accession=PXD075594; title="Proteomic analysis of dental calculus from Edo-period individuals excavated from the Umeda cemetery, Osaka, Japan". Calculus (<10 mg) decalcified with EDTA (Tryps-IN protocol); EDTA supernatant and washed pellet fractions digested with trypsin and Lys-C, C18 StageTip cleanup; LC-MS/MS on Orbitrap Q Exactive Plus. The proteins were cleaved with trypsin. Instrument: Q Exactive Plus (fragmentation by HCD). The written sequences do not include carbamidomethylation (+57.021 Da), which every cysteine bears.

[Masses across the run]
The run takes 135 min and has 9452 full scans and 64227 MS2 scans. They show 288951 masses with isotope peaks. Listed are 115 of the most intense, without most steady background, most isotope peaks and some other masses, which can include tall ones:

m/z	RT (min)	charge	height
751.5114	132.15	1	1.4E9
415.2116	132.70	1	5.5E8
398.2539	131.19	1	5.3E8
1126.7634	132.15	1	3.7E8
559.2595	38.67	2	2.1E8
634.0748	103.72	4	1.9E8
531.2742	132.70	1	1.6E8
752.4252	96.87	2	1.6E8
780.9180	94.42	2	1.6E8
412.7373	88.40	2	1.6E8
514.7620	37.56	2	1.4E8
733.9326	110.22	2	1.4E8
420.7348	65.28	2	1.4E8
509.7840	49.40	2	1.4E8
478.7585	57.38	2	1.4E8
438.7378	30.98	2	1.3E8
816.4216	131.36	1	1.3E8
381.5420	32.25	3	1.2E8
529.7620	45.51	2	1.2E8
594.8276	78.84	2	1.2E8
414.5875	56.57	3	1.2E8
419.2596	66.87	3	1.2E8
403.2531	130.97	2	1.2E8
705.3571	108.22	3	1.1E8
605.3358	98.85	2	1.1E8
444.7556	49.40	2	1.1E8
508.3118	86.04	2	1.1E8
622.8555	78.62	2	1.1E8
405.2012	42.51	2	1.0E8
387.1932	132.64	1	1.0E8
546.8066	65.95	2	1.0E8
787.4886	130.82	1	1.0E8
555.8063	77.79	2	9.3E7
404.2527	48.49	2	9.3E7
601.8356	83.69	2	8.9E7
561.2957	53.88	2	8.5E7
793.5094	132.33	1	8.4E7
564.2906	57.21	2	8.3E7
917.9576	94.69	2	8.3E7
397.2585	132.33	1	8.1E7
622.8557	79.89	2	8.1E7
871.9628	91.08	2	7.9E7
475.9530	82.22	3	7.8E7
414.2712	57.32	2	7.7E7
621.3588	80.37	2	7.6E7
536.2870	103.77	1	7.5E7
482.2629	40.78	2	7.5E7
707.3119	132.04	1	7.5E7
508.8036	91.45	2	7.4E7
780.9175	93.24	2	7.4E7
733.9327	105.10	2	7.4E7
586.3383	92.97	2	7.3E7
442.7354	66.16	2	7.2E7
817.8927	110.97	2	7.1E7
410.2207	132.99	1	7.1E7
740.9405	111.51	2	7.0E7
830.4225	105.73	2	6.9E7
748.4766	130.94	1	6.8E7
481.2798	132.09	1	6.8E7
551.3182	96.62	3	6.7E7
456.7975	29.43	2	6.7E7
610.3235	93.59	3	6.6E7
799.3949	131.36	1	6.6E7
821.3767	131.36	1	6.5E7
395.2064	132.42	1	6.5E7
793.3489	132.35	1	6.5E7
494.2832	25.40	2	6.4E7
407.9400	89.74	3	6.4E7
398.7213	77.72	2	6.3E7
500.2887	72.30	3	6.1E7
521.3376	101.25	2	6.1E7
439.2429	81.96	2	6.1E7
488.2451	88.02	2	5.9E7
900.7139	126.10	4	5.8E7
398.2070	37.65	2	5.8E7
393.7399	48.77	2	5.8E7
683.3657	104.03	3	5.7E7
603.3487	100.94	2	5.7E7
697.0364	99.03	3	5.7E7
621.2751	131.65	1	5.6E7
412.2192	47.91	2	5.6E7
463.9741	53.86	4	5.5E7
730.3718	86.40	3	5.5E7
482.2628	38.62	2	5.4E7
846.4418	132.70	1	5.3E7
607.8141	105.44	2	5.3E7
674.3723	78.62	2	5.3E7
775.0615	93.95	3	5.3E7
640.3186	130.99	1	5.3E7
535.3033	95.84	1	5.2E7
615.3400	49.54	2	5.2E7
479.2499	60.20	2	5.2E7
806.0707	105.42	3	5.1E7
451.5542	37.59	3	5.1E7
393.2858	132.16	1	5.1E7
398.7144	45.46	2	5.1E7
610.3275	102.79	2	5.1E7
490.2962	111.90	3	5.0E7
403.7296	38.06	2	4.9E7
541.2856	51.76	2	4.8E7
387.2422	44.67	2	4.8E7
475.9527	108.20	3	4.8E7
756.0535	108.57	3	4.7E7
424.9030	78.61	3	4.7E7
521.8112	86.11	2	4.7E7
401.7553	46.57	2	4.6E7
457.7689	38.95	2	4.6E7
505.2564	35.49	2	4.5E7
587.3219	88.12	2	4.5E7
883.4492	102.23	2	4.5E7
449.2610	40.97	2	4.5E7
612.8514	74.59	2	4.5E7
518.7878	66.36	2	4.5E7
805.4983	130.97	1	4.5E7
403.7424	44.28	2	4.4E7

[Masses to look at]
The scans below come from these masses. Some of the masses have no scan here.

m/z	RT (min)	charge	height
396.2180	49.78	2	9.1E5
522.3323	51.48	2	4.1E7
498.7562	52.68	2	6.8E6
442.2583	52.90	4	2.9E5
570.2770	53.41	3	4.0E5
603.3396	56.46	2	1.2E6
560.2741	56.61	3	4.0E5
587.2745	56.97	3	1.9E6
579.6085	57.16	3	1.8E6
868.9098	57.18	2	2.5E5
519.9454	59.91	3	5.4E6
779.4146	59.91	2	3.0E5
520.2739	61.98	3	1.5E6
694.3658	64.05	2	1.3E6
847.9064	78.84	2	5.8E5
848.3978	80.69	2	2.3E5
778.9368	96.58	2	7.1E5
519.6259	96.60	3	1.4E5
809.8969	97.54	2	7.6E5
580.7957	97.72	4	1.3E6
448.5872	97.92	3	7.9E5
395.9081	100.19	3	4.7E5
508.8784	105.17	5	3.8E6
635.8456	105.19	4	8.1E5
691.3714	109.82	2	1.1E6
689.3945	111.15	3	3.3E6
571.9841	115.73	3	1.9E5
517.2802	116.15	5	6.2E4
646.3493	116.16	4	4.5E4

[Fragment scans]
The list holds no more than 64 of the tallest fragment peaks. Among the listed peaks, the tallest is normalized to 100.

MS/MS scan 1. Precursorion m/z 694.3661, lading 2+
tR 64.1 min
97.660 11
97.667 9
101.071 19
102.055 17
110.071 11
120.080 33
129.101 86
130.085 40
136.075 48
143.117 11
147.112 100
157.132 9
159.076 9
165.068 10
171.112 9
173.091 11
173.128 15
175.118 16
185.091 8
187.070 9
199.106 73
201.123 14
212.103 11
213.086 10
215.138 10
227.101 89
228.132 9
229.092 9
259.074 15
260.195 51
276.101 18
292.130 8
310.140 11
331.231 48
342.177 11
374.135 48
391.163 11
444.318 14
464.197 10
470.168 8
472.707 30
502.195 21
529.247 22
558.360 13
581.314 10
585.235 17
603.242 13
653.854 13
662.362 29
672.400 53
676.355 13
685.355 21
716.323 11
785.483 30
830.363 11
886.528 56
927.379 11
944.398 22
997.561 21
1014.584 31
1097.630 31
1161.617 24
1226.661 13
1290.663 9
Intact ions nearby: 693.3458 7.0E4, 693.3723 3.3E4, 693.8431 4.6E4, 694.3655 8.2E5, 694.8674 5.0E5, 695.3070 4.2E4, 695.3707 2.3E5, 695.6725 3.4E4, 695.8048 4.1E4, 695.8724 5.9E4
Suggested sequence: PEM(ox)QTINNLALK, 0.99
Peak labels:
147.112 y_1
260.195 y_2
331.231 y_3
444.318 y_4
558.360 y_5
672.400 y_6
785.483 y_7
886.528 y_8
1014.584 y_9
1161.617 y_10
581.314 y_10++
1290.663 y_11
227.101 b_2
374.135 b_3
502.195 b_4
603.242 b_5
716.323 b_6
830.363 b_7
944.398 b_8
129.101 y_1-H2O
130.085 y_1-NH3
997.561 y_9-NH3
1097.630 y_10-CH4SO
1226.661 y_11-CH4SO
310.140 b_3-CH4SO
585.235 b_5-H2O
927.379 b_8-NH3
199.106 a_2
662.362 parent-CH4SO++
685.355 parent-H2O++
215.138 int(TI)
228.132 int(IN)
229.092 int(NN)
276.101 int(M(ox)Q)
342.177 int(INN)
101.071 Imm-Q
102.055 Imm-E

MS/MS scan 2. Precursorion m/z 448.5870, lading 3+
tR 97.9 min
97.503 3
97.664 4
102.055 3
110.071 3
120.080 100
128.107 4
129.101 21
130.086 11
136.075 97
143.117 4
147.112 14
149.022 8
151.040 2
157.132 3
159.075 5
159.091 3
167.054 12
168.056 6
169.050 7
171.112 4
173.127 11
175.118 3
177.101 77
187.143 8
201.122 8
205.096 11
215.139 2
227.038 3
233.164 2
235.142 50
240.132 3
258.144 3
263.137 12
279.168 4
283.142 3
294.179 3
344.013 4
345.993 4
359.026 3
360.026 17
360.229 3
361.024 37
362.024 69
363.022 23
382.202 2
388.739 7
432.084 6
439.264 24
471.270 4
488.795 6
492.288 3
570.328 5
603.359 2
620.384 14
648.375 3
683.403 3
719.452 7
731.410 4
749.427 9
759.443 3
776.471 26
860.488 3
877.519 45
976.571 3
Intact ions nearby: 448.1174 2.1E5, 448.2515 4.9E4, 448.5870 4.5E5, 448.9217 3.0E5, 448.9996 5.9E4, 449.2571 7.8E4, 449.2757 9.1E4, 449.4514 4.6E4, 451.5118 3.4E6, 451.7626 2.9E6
Suggested sequence: GFYVTGVGRLFK, 0.99
Peak labels:
147.112 y_1
294.179 y_2
620.384 y_5
719.452 y_6
360.229 y_6++
776.471 y_7
388.739 y_7++
877.519 y_8
439.264 y_8++
488.795 y_9++
570.328 y_10++
205.096 b_2
129.101 y_1-H2O
130.086 y_1-NH3
603.359 y_5-NH3
759.443 y_7-NH3
860.488 y_8-NH3
177.101 a_2
159.075 int(TG)
173.127 int(VT-CO)
201.122 int(VT)
235.142 int(YV-CO)
240.132 int(VTG-H2O)
258.144 int(VTG)
263.137 int(YV)
120.080 Imm-F
136.075 Imm-Y

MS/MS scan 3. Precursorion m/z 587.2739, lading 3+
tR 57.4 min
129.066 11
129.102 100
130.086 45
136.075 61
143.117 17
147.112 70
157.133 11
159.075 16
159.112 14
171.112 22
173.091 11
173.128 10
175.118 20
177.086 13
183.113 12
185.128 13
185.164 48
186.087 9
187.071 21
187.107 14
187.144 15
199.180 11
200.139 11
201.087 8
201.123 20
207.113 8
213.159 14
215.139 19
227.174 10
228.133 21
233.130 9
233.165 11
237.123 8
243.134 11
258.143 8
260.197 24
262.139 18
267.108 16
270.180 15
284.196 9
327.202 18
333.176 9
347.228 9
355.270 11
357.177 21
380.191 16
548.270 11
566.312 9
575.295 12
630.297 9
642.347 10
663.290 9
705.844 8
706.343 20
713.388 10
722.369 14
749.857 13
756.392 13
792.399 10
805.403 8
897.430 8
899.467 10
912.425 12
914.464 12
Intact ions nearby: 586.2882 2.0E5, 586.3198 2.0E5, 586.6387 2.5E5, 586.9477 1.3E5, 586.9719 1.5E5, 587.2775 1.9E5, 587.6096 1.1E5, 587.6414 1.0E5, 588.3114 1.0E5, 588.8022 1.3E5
Suggested sequence: not identified

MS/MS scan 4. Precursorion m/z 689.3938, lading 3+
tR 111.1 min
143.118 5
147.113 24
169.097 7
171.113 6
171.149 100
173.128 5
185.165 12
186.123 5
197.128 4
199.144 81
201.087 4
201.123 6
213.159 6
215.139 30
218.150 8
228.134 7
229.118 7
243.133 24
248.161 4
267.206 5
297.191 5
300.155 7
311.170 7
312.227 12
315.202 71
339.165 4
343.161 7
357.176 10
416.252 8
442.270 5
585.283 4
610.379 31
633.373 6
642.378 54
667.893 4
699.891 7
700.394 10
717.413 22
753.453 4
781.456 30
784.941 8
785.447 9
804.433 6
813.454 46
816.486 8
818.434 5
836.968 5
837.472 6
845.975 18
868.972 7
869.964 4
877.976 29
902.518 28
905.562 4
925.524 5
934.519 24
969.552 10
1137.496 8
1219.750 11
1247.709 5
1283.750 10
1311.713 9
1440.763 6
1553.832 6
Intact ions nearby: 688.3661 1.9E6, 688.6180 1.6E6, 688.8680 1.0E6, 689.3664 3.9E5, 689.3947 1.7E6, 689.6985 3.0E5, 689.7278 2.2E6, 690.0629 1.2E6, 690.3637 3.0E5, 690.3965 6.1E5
Suggested sequence: VVLEGGIDPILRGLM(ox)ATPAK, 0.99
Peak labels:
147.113 y_1
218.150 y_2
315.202 y_3
416.252 y_4
804.433 y_8
1283.750 y_12
642.378 y_12++
699.891 y_13++
784.941 y_15++
813.454 y_16++
877.976 y_17++
934.519 y_18++
199.144 b_2
312.227 b_3
201.123 y_2-NH3
297.191 y_3-H2O
1219.750 y_12-CH4SO
610.379 y_12-CH4SO++
633.373 y_12-H2O++
667.893 y_13-CH4SO++
781.456 y_16-CH4SO++
845.975 y_17-CH4SO++
868.972 y_17-H2O++
902.518 y_18-CH4SO++
171.149 a_2
143.118 int(GI-CO)
169.097 int(PA)
171.113 int(GI)
185.165 int(VL-CO)
213.159 int(VL)
215.139 int(LE-CO)
228.134 int(GGI)
229.118 int(ID)
243.133 int(LE)
300.155 int(LEG)
343.161 int(GGID)
357.176 int(LEGG)
700.394 y_13++ isotope
785.447 y_15++ isotope

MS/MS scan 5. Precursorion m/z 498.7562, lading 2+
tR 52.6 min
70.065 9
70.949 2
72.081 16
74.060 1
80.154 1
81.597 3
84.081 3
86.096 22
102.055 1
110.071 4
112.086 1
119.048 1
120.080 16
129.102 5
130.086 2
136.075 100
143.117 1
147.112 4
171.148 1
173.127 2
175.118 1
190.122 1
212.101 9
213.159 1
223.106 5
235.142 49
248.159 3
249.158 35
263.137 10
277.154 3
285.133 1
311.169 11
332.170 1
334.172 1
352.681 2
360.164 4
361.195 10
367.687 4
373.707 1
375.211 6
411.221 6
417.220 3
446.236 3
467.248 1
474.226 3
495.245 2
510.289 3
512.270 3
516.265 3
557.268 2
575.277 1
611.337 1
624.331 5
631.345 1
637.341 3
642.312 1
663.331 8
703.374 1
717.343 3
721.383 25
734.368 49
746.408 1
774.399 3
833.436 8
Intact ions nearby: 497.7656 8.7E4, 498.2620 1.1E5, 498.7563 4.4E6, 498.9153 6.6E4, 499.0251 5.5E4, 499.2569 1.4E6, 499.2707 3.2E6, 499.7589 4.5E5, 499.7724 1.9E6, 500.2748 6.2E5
Suggested sequence: YVAFRHFG, 0.99
Peak labels:
223.106 y_2
360.164 y_3
516.265 y_4
663.331 y_5
332.170 y_5++
734.368 y_6
367.687 y_6++
833.436 y_7
417.220 y_7++
263.137 b_2
334.172 b_3
637.341 b_5
774.399 b_6
717.343 y_6-NH3
235.142 a_2
746.408 a_6
285.133 int(HF)
375.211 int(AFR)
512.270 int(AFRH)
72.081 Imm-V
110.071 Imm-H
112.086 Imm-R-NH3
120.080 Imm-F
136.075 Imm-Y

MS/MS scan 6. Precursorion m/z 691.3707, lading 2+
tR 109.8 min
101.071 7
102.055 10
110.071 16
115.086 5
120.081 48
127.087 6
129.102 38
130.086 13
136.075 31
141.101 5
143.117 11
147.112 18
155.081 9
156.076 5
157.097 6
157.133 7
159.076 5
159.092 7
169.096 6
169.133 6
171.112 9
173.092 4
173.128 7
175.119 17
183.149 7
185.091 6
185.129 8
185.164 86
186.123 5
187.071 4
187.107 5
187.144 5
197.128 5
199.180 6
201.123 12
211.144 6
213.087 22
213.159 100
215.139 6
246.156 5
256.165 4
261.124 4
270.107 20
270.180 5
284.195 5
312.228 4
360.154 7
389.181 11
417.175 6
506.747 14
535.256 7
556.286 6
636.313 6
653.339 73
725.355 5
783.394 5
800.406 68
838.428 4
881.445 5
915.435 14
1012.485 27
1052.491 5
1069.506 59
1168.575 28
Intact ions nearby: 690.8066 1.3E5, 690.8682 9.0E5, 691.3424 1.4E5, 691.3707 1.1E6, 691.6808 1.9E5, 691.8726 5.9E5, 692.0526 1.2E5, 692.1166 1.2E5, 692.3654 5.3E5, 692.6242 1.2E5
Suggested sequence: VLVGPDFPYFAR via the M+1 peak, 0.99
Peak labels:
175.119 y_1
246.156 y_2
556.286 y_4
653.339 y_5
800.406 y_6
915.435 y_7
1012.485 y_8
506.747 y_8++
1069.506 y_9
535.256 y_9++
1168.575 y_10
213.159 b_2
312.228 b_3
636.313 y_5-NH3
185.164 a_2
127.087 int(GP-CO)
129.102 int(VG-CO)
155.081 int(GP)
157.097 int(VG)
185.091 int(PD-CO)
213.087 int(PD)
261.124 int(PY)
270.107 int(GPD)
270.180 int(LVG)
360.154 int(PDF)
417.175 int(GPDF)
120.081 Imm-F
136.075 Imm-Y

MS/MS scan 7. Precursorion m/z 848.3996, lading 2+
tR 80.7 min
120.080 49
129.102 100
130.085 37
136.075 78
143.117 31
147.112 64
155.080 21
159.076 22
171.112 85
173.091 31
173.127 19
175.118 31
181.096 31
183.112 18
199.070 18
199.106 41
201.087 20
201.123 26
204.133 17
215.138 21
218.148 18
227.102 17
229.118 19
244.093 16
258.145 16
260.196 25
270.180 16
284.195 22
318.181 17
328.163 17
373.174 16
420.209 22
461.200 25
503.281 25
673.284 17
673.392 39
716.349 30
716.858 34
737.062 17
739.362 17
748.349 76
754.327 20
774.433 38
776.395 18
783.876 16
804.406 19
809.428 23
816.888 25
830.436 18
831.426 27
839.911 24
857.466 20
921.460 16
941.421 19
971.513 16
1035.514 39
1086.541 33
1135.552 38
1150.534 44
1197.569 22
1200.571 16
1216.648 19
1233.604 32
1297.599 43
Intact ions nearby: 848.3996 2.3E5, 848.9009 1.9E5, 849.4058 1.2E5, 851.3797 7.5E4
Suggested sequence: Q(deam)APTFDNM(ox)TGLDQLK, 0.90
Peak labels:
147.112 y_1
260.196 y_2
503.281 y_4
673.392 y_6
774.433 y_7
921.460 y_8
1035.514 y_9
1150.534 y_10
1297.599 y_11
748.349 y_13++
783.876 y_14++
201.087 b_2
129.102 y_1-H2O
130.085 y_1-NH3
857.466 y_8-CH4SO
971.513 y_9-CH4SO
1086.541 y_10-CH4SO
1233.604 y_11-CH4SO
739.362 y_13-H2O++
173.091 a_2
461.200 int(PTFD)
120.080 Imm-F

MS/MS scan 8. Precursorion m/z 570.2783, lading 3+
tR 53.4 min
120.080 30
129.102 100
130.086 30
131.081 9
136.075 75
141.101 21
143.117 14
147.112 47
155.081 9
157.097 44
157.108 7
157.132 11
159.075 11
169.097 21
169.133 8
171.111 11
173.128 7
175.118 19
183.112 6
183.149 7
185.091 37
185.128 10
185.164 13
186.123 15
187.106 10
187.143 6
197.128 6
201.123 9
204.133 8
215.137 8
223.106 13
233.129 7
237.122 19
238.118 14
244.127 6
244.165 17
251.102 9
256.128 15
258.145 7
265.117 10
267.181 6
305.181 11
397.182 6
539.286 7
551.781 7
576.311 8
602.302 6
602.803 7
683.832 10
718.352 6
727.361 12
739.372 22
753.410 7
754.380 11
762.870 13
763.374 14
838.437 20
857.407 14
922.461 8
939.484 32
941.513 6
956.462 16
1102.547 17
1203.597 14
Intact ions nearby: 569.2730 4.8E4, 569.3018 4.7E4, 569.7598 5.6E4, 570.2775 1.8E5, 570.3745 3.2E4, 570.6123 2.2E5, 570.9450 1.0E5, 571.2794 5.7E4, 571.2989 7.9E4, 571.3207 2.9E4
Suggested sequence: SPASYTYTVYRDGTK, 0.98
Peak labels:
147.112 y_1
305.181 y_3
576.311 y_5
739.372 y_6
838.437 y_7
939.484 y_8
1102.547 y_9
551.781 y_9++
1203.597 y_10
602.302 y_10++
683.832 y_11++
762.870 y_13++
185.091 b_2
256.128 b_3
129.102 y_1-H2O
130.086 y_1-NH3
922.461 y_8-NH3
718.352 y_12-H2O++
238.118 b_3-H2O
157.097 a_2
131.081 int(AS-CO)
141.101 int(PA-CO)
159.075 int(AS)
169.097 int(PA)
173.128 int(TV-CO)
183.112 int(TV-H2O)
201.123 int(TV)
223.106 int(SY-CO)
237.122 int(YT-CO)
251.102 int(SY)
265.117 int(YT)
136.075 Imm-Y
602.803 y_10++ isotope
763.374 y_13++ isotope

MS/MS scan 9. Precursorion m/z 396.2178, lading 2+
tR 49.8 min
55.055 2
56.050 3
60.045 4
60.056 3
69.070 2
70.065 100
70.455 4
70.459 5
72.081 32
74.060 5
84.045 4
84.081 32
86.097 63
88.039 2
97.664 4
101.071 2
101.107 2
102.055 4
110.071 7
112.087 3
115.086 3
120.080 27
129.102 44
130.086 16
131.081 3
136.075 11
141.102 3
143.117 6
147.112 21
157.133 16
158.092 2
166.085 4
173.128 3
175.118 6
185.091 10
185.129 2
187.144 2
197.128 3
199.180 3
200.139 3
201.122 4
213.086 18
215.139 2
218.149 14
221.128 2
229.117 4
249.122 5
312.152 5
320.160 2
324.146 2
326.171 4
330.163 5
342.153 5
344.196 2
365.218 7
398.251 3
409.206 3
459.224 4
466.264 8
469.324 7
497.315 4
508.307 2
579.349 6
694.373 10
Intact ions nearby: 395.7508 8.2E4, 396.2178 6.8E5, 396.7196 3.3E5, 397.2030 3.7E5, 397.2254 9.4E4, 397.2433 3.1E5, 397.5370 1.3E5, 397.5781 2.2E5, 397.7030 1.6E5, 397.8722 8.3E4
Suggested sequence: PDITFAK, 0.99
Peak labels:
147.112 y_1
218.149 y_2
365.218 y_3
466.264 y_4
579.349 y_5
694.373 y_6
213.086 b_2
326.171 b_3
129.102 y_1-H2O
130.086 y_1-NH3
200.139 y_2-H2O
201.122 y_2-NH3
409.206 b_4-H2O
185.091 a_2
187.144 int(IT-CO)
197.128 int(IT-H2O)
215.139 int(IT)
221.128 int(TF-CO)
229.117 int(DI)
249.122 int(TF)
312.152 int(DIT-H2O)
320.160 int(TFA)
330.163 int(DIT)
70.065 Imm-P
74.060 Imm-T
84.081 Imm-K-NH3
86.097 Imm-L/I
88.039 Imm-D
101.107 Imm-K
120.080 Imm-F

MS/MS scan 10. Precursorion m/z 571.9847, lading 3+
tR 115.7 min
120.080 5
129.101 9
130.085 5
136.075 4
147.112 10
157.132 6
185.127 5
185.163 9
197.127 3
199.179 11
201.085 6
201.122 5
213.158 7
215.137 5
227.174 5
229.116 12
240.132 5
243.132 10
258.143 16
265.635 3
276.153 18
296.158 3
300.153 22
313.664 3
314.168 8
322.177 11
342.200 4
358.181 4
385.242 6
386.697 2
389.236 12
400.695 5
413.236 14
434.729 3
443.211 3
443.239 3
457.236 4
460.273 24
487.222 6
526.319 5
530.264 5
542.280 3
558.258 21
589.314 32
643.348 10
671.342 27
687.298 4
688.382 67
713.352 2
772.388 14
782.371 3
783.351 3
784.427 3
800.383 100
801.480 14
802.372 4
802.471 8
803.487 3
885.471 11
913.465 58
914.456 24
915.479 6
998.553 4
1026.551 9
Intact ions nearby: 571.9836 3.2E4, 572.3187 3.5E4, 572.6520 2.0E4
Suggested sequence: SNREALELIVEAIEK, 0.99
Peak labels:
147.112 y_1
276.153 y_2
389.236 y_3
460.273 y_4
589.314 y_5
688.382 y_6
358.181 b_3
487.222 b_4
558.258 b_5
671.342 b_6
800.383 b_7
400.695 b_7++
913.465 b_8
457.236 b_8++
1026.551 b_9
129.101 y_1-H2O
130.085 y_1-NH3
258.143 y_2-H2O
782.371 b_7-H2O
783.351 b_7-NH3
530.264 a_5
643.348 a_6
772.388 a_7
885.471 a_8
998.553 a_9
157.132 int(AL-CO)
185.127 int(AL)
185.163 int(IV-CO)
199.179 int(LI-CO)
201.085 int(EA)
201.122 int(VE-CO)
213.158 int(IV)
215.137 int(LE-CO)
227.174 int(LI)
229.116 int(VE)
243.132 int(LE)
296.158 int(EAL-H2O)
300.153 int(VEA)
314.168 int(EAL)
342.200 int(IVE)
413.236 int(IVEA)
443.211 int(EALE)

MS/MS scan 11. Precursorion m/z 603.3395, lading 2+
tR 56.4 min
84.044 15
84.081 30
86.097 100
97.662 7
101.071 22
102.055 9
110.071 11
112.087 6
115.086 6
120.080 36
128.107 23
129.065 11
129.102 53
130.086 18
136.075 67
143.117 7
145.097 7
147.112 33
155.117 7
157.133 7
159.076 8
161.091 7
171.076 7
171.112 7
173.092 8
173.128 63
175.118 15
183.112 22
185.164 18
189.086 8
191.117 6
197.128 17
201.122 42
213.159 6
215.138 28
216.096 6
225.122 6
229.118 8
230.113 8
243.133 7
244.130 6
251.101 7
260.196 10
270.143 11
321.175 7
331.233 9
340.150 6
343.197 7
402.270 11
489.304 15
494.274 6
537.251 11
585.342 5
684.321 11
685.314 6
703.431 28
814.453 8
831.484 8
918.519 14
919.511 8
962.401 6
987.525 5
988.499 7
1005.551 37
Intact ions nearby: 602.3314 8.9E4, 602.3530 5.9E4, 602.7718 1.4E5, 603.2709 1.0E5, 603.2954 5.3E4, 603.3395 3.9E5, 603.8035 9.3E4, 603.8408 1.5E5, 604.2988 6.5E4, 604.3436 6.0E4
Suggested sequence: VTSSQTLSAALK, 0.99
Peak labels:
147.112 y_1
260.196 y_2
331.233 y_3
402.270 y_4
489.304 y_5
703.431 y_7
831.484 y_8
918.519 y_9
1005.551 y_10
201.122 b_2
129.102 y_1-H2O
130.086 y_1-NH3
494.274 y_10-H2O++
183.112 b_2-H2O
270.143 b_3-H2O
173.128 a_2
159.076 int(SA)
161.091 int(TS-CO)
171.076 int(TS-H2O)
189.086 int(TS)
197.128 int(TL-H2O)
215.138 int(TL)
216.096 int(SQ)
230.113 int(QT)
343.197 int(QTL)
84.044 Imm-Q-NH3
84.081 Imm-K-NH3
86.097 Imm-L/I
101.071 Imm-Q

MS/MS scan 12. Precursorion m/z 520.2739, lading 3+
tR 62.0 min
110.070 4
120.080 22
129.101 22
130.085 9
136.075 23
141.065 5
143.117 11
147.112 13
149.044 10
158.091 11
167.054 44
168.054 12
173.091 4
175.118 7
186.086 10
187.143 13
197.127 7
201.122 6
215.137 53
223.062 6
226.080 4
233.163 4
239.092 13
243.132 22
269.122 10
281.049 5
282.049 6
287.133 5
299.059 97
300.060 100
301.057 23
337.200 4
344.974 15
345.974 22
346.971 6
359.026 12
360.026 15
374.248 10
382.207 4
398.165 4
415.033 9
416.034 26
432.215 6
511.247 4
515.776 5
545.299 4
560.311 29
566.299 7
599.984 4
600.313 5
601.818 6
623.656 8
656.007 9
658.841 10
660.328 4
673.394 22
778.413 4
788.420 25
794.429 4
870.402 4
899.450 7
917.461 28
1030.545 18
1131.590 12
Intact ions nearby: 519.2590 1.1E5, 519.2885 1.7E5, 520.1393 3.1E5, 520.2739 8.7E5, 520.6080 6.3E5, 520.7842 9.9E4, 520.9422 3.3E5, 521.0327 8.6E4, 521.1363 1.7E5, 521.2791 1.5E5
Suggested sequence: LENATLEDLGQ(deam)ARK, 0.98
Peak labels:
147.112 y_1
374.248 y_3
560.311 y_5
673.394 y_6
337.200 y_6++
788.420 y_7
917.461 y_8
1030.545 y_9
515.776 y_9++
1131.590 y_10
566.299 y_10++
601.818 y_11++
658.841 y_12++
243.132 b_2
129.101 y_1-H2O
130.085 y_1-NH3
899.450 y_8-H2O
511.247 b_5-H2O
215.137 a_2
269.122 int(NAT-H2O)
287.133 int(NAT)

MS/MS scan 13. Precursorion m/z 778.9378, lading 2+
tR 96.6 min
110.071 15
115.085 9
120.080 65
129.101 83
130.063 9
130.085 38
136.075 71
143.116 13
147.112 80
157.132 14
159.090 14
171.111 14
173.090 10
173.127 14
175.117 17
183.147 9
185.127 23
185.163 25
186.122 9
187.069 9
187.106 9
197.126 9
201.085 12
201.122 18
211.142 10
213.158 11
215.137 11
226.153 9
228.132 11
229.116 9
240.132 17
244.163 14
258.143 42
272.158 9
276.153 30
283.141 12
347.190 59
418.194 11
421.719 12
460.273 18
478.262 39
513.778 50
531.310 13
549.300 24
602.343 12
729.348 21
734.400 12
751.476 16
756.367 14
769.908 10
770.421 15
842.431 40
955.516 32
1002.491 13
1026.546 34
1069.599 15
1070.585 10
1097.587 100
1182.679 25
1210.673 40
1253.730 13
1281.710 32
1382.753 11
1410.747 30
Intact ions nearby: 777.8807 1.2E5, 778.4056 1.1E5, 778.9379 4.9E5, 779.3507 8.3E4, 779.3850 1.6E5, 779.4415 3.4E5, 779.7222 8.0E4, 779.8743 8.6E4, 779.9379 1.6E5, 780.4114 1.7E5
Suggested sequence: (ac)-SVNRTELIAAIAEK, 0.99
Peak labels:
147.112 y_1
276.153 y_2
347.190 y_3
460.273 y_4
531.310 y_5
602.343 y_6
229.116 b_2
729.348 b_6
842.431 b_7
421.719 b_7++
955.516 b_8
478.262 b_8++
1026.546 b_9
513.778 b_9++
1097.587 b_10
549.300 b_10++
1210.673 b_11
1281.710 b_12
1410.747 b_13
129.101 y_1-H2O
130.085 y_1-NH3
258.143 y_2-H2O
201.122 a_2
1069.599 a_10
1182.679 a_11
1382.753 a_13
770.421 parent-NH3++
157.132 int(IA-CO)
173.090 int(AE-CO)
185.127 int(IA)
201.085 int(AE)

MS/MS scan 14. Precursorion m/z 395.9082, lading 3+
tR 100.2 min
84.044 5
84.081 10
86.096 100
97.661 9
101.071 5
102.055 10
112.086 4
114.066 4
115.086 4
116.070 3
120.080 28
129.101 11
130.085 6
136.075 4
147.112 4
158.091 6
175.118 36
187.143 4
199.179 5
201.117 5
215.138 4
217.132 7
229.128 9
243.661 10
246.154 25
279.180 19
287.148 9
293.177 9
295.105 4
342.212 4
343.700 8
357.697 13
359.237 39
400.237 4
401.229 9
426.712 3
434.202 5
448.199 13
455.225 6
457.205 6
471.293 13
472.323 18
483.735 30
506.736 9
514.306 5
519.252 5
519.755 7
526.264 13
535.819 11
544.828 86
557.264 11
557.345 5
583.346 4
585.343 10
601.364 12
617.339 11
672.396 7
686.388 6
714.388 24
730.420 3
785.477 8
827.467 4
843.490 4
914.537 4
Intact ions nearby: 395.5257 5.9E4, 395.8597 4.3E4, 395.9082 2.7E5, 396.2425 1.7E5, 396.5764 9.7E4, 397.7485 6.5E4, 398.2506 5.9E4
Suggested sequence: PFRLAELLAR, 0.99
Peak labels:
175.118 y_1
246.154 y_2
359.237 y_3
472.323 y_4
601.364 y_5
672.396 y_6
785.477 y_7
471.293 y_8++
544.828 y_9++
401.229 b_3
201.117 b_3++
514.306 b_4
585.343 b_5
293.177 b_5++
714.388 b_6
357.697 b_6++
827.467 b_7
158.091 y_1-NH3
229.128 y_2-NH3
342.212 y_3-NH3
583.346 y_5-H2O
535.819 y_9-H2O++
217.132 a_2
686.388 a_6
84.044 Imm-E-H2O
86.096 Imm-L/I
102.055 Imm-E
112.086 Imm-R-NH3
120.080 Imm-F

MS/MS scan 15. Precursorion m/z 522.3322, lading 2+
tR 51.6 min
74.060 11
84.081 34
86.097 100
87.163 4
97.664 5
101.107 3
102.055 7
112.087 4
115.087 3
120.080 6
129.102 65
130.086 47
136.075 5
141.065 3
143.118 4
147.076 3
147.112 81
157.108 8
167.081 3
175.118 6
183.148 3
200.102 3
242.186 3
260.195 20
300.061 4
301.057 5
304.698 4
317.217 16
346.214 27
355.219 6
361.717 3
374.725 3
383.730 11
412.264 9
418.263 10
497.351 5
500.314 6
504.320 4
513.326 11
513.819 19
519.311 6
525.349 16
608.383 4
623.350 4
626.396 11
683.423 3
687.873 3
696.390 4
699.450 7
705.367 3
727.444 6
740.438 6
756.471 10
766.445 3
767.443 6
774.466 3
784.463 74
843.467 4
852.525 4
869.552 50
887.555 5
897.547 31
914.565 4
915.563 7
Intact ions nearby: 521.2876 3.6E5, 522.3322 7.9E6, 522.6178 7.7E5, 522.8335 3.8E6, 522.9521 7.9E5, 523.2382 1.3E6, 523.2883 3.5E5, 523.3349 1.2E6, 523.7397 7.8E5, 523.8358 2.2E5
Suggested sequence: LRAALTTGLK, 0.75
Peak labels:
147.112 y_1
260.195 y_2
317.217 y_3
418.263 y_4
519.311 y_5
774.466 y_8
412.264 b_4
525.349 b_5
626.396 b_6
727.444 b_7
784.463 b_8
897.547 b_9
129.102 y_1-H2O
130.086 y_1-NH3
242.186 y_2-H2O
608.383 b_6-H2O
304.698 b_6-H2O++
355.219 b_7-H2O++
767.443 b_8-NH3
383.730 b_8-H2O++
497.351 a_5
699.450 a_7
756.471 a_8
869.552 a_9
513.326 parent-H2O++
513.819 parent-NH3++
74.060 Imm-T
84.081 Imm-K-NH3
86.097 Imm-L/I
101.107 Imm-K
112.087 Imm-R-NH3

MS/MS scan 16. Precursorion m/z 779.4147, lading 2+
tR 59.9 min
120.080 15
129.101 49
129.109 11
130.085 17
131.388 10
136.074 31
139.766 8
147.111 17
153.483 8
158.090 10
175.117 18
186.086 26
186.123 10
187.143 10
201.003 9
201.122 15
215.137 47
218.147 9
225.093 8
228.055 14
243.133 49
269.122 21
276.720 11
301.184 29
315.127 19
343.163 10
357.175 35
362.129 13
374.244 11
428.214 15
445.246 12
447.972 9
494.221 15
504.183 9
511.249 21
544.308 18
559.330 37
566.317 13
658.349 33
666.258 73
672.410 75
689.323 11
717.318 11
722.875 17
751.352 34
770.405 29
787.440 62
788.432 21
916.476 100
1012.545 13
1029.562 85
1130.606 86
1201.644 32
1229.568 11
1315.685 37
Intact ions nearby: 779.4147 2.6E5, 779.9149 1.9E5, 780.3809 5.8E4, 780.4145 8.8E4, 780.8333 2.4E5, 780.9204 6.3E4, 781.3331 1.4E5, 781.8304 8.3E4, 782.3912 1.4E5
Compared with scan 12, the neutral mass is about 0.99 Da lighter. The peaks in common include scan 12's b_2, y_1 and y_3. Moved by the same mass: scan 12's y_5 to 559.330, y_6 to 672.410, y_7 to 787.440, y_8 to 916.476, y_9 to 1029.562.
Suggested sequence: LENATLEDLGQARK, 0.99
Peak labels:
147.111 y_1
374.244 y_3
559.330 y_5
672.410 y_6
787.440 y_7
916.476 y_8
1029.562 y_9
1130.606 y_10
1201.644 y_11
1315.685 y_12
658.349 y_12++
722.875 y_13++
243.133 b_2
357.175 b_3
428.214 b_4
129.101 y_1-H2O
130.085 y_1-NH3
1012.545 y_9-NH3
511.249 b_5-H2O
215.137 a_2
770.405 parent-H2O++
158.090 int(NA-CO)
186.086 int(NA)
315.127 int(ENA)

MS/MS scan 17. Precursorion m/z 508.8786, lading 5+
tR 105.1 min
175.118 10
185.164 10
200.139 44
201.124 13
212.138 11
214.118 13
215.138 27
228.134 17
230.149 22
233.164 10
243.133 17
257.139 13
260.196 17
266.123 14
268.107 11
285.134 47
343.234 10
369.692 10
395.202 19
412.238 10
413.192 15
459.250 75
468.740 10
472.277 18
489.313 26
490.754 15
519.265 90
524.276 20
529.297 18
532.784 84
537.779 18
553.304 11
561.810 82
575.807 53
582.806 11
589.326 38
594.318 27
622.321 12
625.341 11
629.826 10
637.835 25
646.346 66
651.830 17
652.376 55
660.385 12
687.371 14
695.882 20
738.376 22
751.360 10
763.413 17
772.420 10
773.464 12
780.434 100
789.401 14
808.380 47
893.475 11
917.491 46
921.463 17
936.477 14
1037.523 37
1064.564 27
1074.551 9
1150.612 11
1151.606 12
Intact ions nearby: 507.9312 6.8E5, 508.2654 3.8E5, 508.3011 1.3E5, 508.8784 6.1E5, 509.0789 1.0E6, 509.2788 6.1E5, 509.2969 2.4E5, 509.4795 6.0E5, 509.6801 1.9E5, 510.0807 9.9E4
Suggested sequence: TKLEEHLEGIVNIFHQYSVRK, 0.99
Peak labels:
489.313 y_4
652.376 y_5
780.434 y_6
917.491 y_7
459.250 y_7++
1064.564 y_8
532.784 y_8++
589.326 y_9++
646.346 y_10++
695.882 y_11++
230.149 b_2
343.234 b_3
472.277 b_4
738.376 b_6
369.692 b_6++
490.754 b_8++
1037.523 b_9
519.265 b_9++
1150.612 b_10
575.807 b_10++
625.341 b_11++
763.413 y_6-NH3
524.276 y_8-NH3++
637.835 y_10-NH3++
687.371 y_11-NH3++
772.420 y_13-NH3++
212.138 b_2-H2O
936.477 b_16-NH3++
200.139 int(NI-CO)
214.118 int(VN)
215.138 int(LE-CO)
228.134 int(NI)
243.133 int(LE)
257.139 int(FH-CO)
266.123 int(HQ)
285.134 int(FH)
413.192 int(FHQ)
1151.606 b_10 isotope

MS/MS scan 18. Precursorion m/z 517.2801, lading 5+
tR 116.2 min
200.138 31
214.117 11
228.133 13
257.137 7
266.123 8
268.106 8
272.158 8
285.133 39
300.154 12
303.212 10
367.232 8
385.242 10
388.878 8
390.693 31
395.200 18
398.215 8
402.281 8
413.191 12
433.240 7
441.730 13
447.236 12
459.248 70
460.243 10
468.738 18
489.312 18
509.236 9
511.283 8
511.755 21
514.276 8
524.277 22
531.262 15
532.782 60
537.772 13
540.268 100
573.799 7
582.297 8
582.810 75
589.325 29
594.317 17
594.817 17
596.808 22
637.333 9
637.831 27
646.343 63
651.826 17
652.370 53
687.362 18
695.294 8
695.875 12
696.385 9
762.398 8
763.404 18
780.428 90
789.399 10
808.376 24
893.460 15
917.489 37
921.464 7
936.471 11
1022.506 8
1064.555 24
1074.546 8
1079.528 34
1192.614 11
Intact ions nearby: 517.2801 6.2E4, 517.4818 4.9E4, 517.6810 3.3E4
Relative to scan 17, this peptide measures about 42.01 Da heavier. Shared peaks include that scan's y_5, y_6, y_7, y_7++, y_8, y_8++, y_9++ and y_11++. Shifted by that mass, divided by the ion's charge: that scan's b_2 to 272.158, b_3 to 385.242, b_4 to 514.276, b_6++ to 390.693, b_8++ to 511.755.
Suggested sequence: (ac)-TKLEEHLEGIVNIFHQYSVRK, 0.98
Peak labels:
303.212 y_2
402.281 y_3
489.312 y_4
652.370 y_5
780.428 y_6
917.489 y_7
459.248 y_7++
1064.555 y_8
532.782 y_8++
589.325 y_9++
695.875 y_11++
272.158 b_2
385.242 b_3
514.276 b_4
390.693 b_6++
893.460 b_7
447.236 b_7++
1022.506 b_8
511.755 b_8++
1079.528 b_9
540.268 b_9++
1192.614 b_10
596.808 b_10++
398.215 b_10+++
646.343 b_11++
763.404 y_6-NH3
687.362 y_11-NH3++
367.232 b_3-H2O
531.262 b_9-H2O++
637.333 b_11-H2O++
637.831 b_11-NH3++
200.138 int(NI-CO)
214.117 int(VN)
228.133 int(NI)
257.137 int(FH-CO)
266.123 int(HQ)
285.133 int(FH)
300.154 int(LEG)
413.191 int(FHQ)

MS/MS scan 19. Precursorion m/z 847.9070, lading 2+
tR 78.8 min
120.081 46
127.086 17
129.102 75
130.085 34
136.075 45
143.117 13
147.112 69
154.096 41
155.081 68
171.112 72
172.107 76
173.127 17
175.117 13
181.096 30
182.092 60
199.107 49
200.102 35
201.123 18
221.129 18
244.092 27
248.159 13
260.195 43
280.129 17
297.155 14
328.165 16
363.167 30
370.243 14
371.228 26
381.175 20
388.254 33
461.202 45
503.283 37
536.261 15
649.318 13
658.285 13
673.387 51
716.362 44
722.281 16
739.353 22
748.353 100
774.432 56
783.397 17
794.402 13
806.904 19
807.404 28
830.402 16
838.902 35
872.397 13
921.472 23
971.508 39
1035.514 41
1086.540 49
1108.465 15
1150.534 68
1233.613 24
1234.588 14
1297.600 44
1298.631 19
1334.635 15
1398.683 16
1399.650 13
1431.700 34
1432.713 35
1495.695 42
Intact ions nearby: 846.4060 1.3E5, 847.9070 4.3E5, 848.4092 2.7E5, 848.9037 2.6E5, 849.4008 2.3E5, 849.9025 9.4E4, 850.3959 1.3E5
Relative to scan 7, this peptide measures about 0.99 Da lighter. Recurring here: scan 7's y_4, y_6, y_7, y_8, y_9, y_10, y_11 and y_13++. Moved by the same mass: scan 7's b_2 to 200.102.
Suggested sequence: QAPTFDNM(ox)TGLDQLK, 0.99
Peak labels:
147.112 y_1
260.195 y_2
388.254 y_3
503.283 y_4
673.387 y_6
774.432 y_7
921.472 y_8
1035.514 y_9
1150.534 y_10
1297.600 y_11
649.318 y_11++
1495.695 y_13
748.353 y_13++
200.102 b_2
297.155 b_3
129.102 y_1-H2O
130.085 y_1-NH3
370.243 y_3-H2O
371.228 y_3-NH3
971.508 y_9-CH4SO
1086.540 y_10-CH4SO
1233.613 y_11-CH4SO
1431.700 y_13-CH4SO
739.353 y_13-H2O++
182.092 b_2-H2O
280.129 b_3-NH3
381.175 b_4-NH3
172.107 a_2
838.902 parent-H2O++
143.117 int(GL-CO)
171.112 int(GL)
181.096 int(PT-H2O)
199.107 int(PT)
244.092 int(DQ)
461.202 int(PTFD)
722.281 int(PTFDNM(ox))
120.081 Imm-F
1432.713 y_13-CH4SO isotope

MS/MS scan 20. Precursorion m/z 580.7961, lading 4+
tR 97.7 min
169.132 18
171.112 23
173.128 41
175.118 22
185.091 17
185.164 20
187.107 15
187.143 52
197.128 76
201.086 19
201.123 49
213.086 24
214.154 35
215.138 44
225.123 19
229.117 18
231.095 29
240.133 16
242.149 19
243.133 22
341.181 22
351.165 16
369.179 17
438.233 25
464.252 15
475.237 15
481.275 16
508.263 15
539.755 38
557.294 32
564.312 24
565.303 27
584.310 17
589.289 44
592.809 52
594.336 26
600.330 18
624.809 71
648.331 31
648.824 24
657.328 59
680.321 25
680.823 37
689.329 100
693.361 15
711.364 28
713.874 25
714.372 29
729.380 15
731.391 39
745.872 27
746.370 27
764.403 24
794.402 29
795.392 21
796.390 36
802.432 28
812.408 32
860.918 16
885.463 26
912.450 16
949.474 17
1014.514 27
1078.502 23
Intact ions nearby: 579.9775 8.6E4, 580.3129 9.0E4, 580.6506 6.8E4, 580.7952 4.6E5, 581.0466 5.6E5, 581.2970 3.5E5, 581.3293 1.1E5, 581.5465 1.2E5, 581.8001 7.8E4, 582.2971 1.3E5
Suggested sequence: QIGSLTETLEAVEM(ox)AHRAGYK, 0.99
Peak labels:
438.233 y_4
594.336 y_5
731.391 y_6
802.432 y_7
949.474 y_8
475.237 y_8++
1078.502 y_9
539.755 y_9++
589.289 y_10++
624.809 y_11++
689.329 y_12++
745.872 y_13++
796.390 y_14++
860.918 y_15++
242.149 b_2
600.330 b_6
729.380 b_7
714.372 y_6-NH3
885.463 y_8-CH4SO
1014.514 y_9-CH4SO
557.294 y_10-CH4SO++
592.809 y_11-CH4SO++
657.328 y_12-CH4SO++
680.321 y_12-H2O++
680.823 y_12-NH3++
713.874 y_13-CH4SO++
225.123 b_2-NH3
369.179 b_4-NH3
481.275 b_5-H2O
711.364 b_7-H2O
812.408 b_8-H2O
214.154 a_2
171.112 int(IG)
173.128 int(SL-CO)
187.143 int(LT-CO)
197.128 int(LT-H2O)
201.086 int(EA)
201.123 int(SL)
213.086 int(TE-H2O)
215.138 int(LT)
229.117 int(VE)
231.095 int(TE)
243.133 int(LE)
746.370 y_13++ isotope

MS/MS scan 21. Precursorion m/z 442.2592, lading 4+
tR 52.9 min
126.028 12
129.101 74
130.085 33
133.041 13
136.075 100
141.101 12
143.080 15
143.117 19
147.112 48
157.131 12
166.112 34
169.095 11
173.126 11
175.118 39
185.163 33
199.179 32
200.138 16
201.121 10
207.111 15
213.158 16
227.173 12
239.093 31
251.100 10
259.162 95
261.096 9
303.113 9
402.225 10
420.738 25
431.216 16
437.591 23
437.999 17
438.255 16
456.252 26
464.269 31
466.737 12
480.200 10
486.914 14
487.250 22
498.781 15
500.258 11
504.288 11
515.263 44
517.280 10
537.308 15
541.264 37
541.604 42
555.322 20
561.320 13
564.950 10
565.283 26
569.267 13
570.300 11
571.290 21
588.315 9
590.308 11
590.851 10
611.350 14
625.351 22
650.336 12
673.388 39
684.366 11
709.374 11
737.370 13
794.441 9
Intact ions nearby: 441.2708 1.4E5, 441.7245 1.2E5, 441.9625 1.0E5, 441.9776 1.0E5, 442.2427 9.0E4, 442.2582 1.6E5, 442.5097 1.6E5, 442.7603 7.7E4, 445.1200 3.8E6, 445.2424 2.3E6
Suggested sequence: RALDNIRPALEVRSR, 0.98
Peak labels:
175.118 y_1
259.162 y_4++
464.269 y_8++
437.591 y_11+++
537.308 y_14+++
456.252 b_4
570.300 b_5
504.288 b_9++
625.351 b_11++
437.999 parent-NH3++++

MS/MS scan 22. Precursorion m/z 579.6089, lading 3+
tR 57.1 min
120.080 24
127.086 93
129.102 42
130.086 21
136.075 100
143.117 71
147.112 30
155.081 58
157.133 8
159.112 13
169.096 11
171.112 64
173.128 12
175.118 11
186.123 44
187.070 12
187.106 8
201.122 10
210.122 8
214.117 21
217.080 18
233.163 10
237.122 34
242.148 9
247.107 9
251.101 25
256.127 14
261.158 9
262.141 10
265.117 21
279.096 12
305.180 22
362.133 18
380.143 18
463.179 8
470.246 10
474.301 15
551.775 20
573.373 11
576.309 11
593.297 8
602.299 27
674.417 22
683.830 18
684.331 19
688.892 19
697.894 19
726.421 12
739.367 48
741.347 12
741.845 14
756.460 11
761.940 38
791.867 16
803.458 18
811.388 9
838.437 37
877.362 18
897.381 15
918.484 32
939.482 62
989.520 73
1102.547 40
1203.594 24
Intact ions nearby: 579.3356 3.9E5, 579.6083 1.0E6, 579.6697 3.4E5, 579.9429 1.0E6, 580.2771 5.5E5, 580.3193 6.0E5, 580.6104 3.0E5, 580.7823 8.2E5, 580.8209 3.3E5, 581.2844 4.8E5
Suggested sequence: EGPSYTYTVYRDGTK, 0.99
Peak labels:
147.112 y_1
305.180 y_3
576.309 y_5
739.367 y_6
838.437 y_7
939.482 y_8
470.246 y_8++
1102.547 y_9
551.775 y_9++
1203.594 y_10
602.299 y_10++
683.830 y_11++
187.070 b_2
129.102 y_1-H2O
130.086 y_1-NH3
593.297 y_10-H2O++
256.127 a_3
136.075 Imm-Y
684.331 y_11++ isotope

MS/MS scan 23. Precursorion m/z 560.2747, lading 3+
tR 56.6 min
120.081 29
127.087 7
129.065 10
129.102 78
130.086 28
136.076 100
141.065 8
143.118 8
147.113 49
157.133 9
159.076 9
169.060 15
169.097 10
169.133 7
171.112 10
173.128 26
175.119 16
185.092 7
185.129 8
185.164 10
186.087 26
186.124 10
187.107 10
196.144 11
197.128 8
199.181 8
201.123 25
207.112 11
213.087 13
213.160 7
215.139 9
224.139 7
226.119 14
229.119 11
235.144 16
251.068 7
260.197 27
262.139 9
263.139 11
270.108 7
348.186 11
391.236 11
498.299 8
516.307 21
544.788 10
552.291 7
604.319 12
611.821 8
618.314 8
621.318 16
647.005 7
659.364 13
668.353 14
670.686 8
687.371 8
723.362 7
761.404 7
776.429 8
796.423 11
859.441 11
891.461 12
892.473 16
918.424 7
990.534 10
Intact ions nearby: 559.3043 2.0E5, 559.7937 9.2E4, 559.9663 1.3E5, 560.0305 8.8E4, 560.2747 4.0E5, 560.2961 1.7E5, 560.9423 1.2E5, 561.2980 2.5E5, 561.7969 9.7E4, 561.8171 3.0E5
Suggested sequence: GQAGPN(deam)YVDAEGKPFK, 0.80
Peak labels:
147.113 y_1
391.236 y_3
776.429 y_7
891.461 y_8
990.534 y_9
186.087 b_2
129.102 y_1-H2O
130.086 y_1-NH3
169.060 b_2-NH3
226.119 int(AGP)
270.108 int(GPN(deam))
120.081 Imm-F
136.076 Imm-Y

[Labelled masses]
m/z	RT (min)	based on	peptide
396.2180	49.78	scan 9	PDITFAK
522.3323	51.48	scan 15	LRAALTTGLK (uncertain)
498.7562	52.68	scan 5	YVAFRHFG
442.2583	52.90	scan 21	RALDNIRPALEVRSR
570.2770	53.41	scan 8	SPASYTYTVYRDGTK
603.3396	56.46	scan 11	VTSSQTLSAALK
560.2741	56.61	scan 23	GQAGPN(deam)YVDAEGKPFK (uncertain)
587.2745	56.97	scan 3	not assigned
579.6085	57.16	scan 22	EGPSYTYTVYRDGTK
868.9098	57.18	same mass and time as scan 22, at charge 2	EGPSYTYTVYRDGTK
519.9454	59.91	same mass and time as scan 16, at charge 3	LENATLEDLGQARK
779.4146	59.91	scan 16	LENATLEDLGQARK
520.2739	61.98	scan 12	LENATLEDLGQ(deam)ARK
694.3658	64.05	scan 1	PEM(ox)QTINNLALK
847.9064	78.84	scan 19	QAPTFDNM(ox)TGLDQLK
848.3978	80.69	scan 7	Q(deam)APTFDNM(ox)TGLDQLK
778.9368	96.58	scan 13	(ac)-SVNRTELIAAIAEK
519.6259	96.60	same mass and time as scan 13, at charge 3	(ac)-SVNRTELIAAIAEK
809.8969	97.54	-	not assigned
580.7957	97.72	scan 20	QIGSLTETLEAVEM(ox)AHRAGYK
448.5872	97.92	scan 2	GFYVTGVGRLFK
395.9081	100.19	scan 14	PFRLAELLAR
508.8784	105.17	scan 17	TKLEEHLEGIVNIFHQYSVRK
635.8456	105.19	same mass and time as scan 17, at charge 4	TKLEEHLEGIVNIFHQYSVRK
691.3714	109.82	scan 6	VLVGPDFPYFAR via the M+1 peak
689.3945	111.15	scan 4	VVLEGGIDPILRGLM(ox)ATPAK
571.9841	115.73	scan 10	SNREALELIVEAIEK
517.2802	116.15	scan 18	(ac)-TKLEEHLEGIVNIFHQYSVRK
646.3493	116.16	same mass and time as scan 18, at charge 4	(ac)-TKLEEHLEGIVNIFHQYSVRK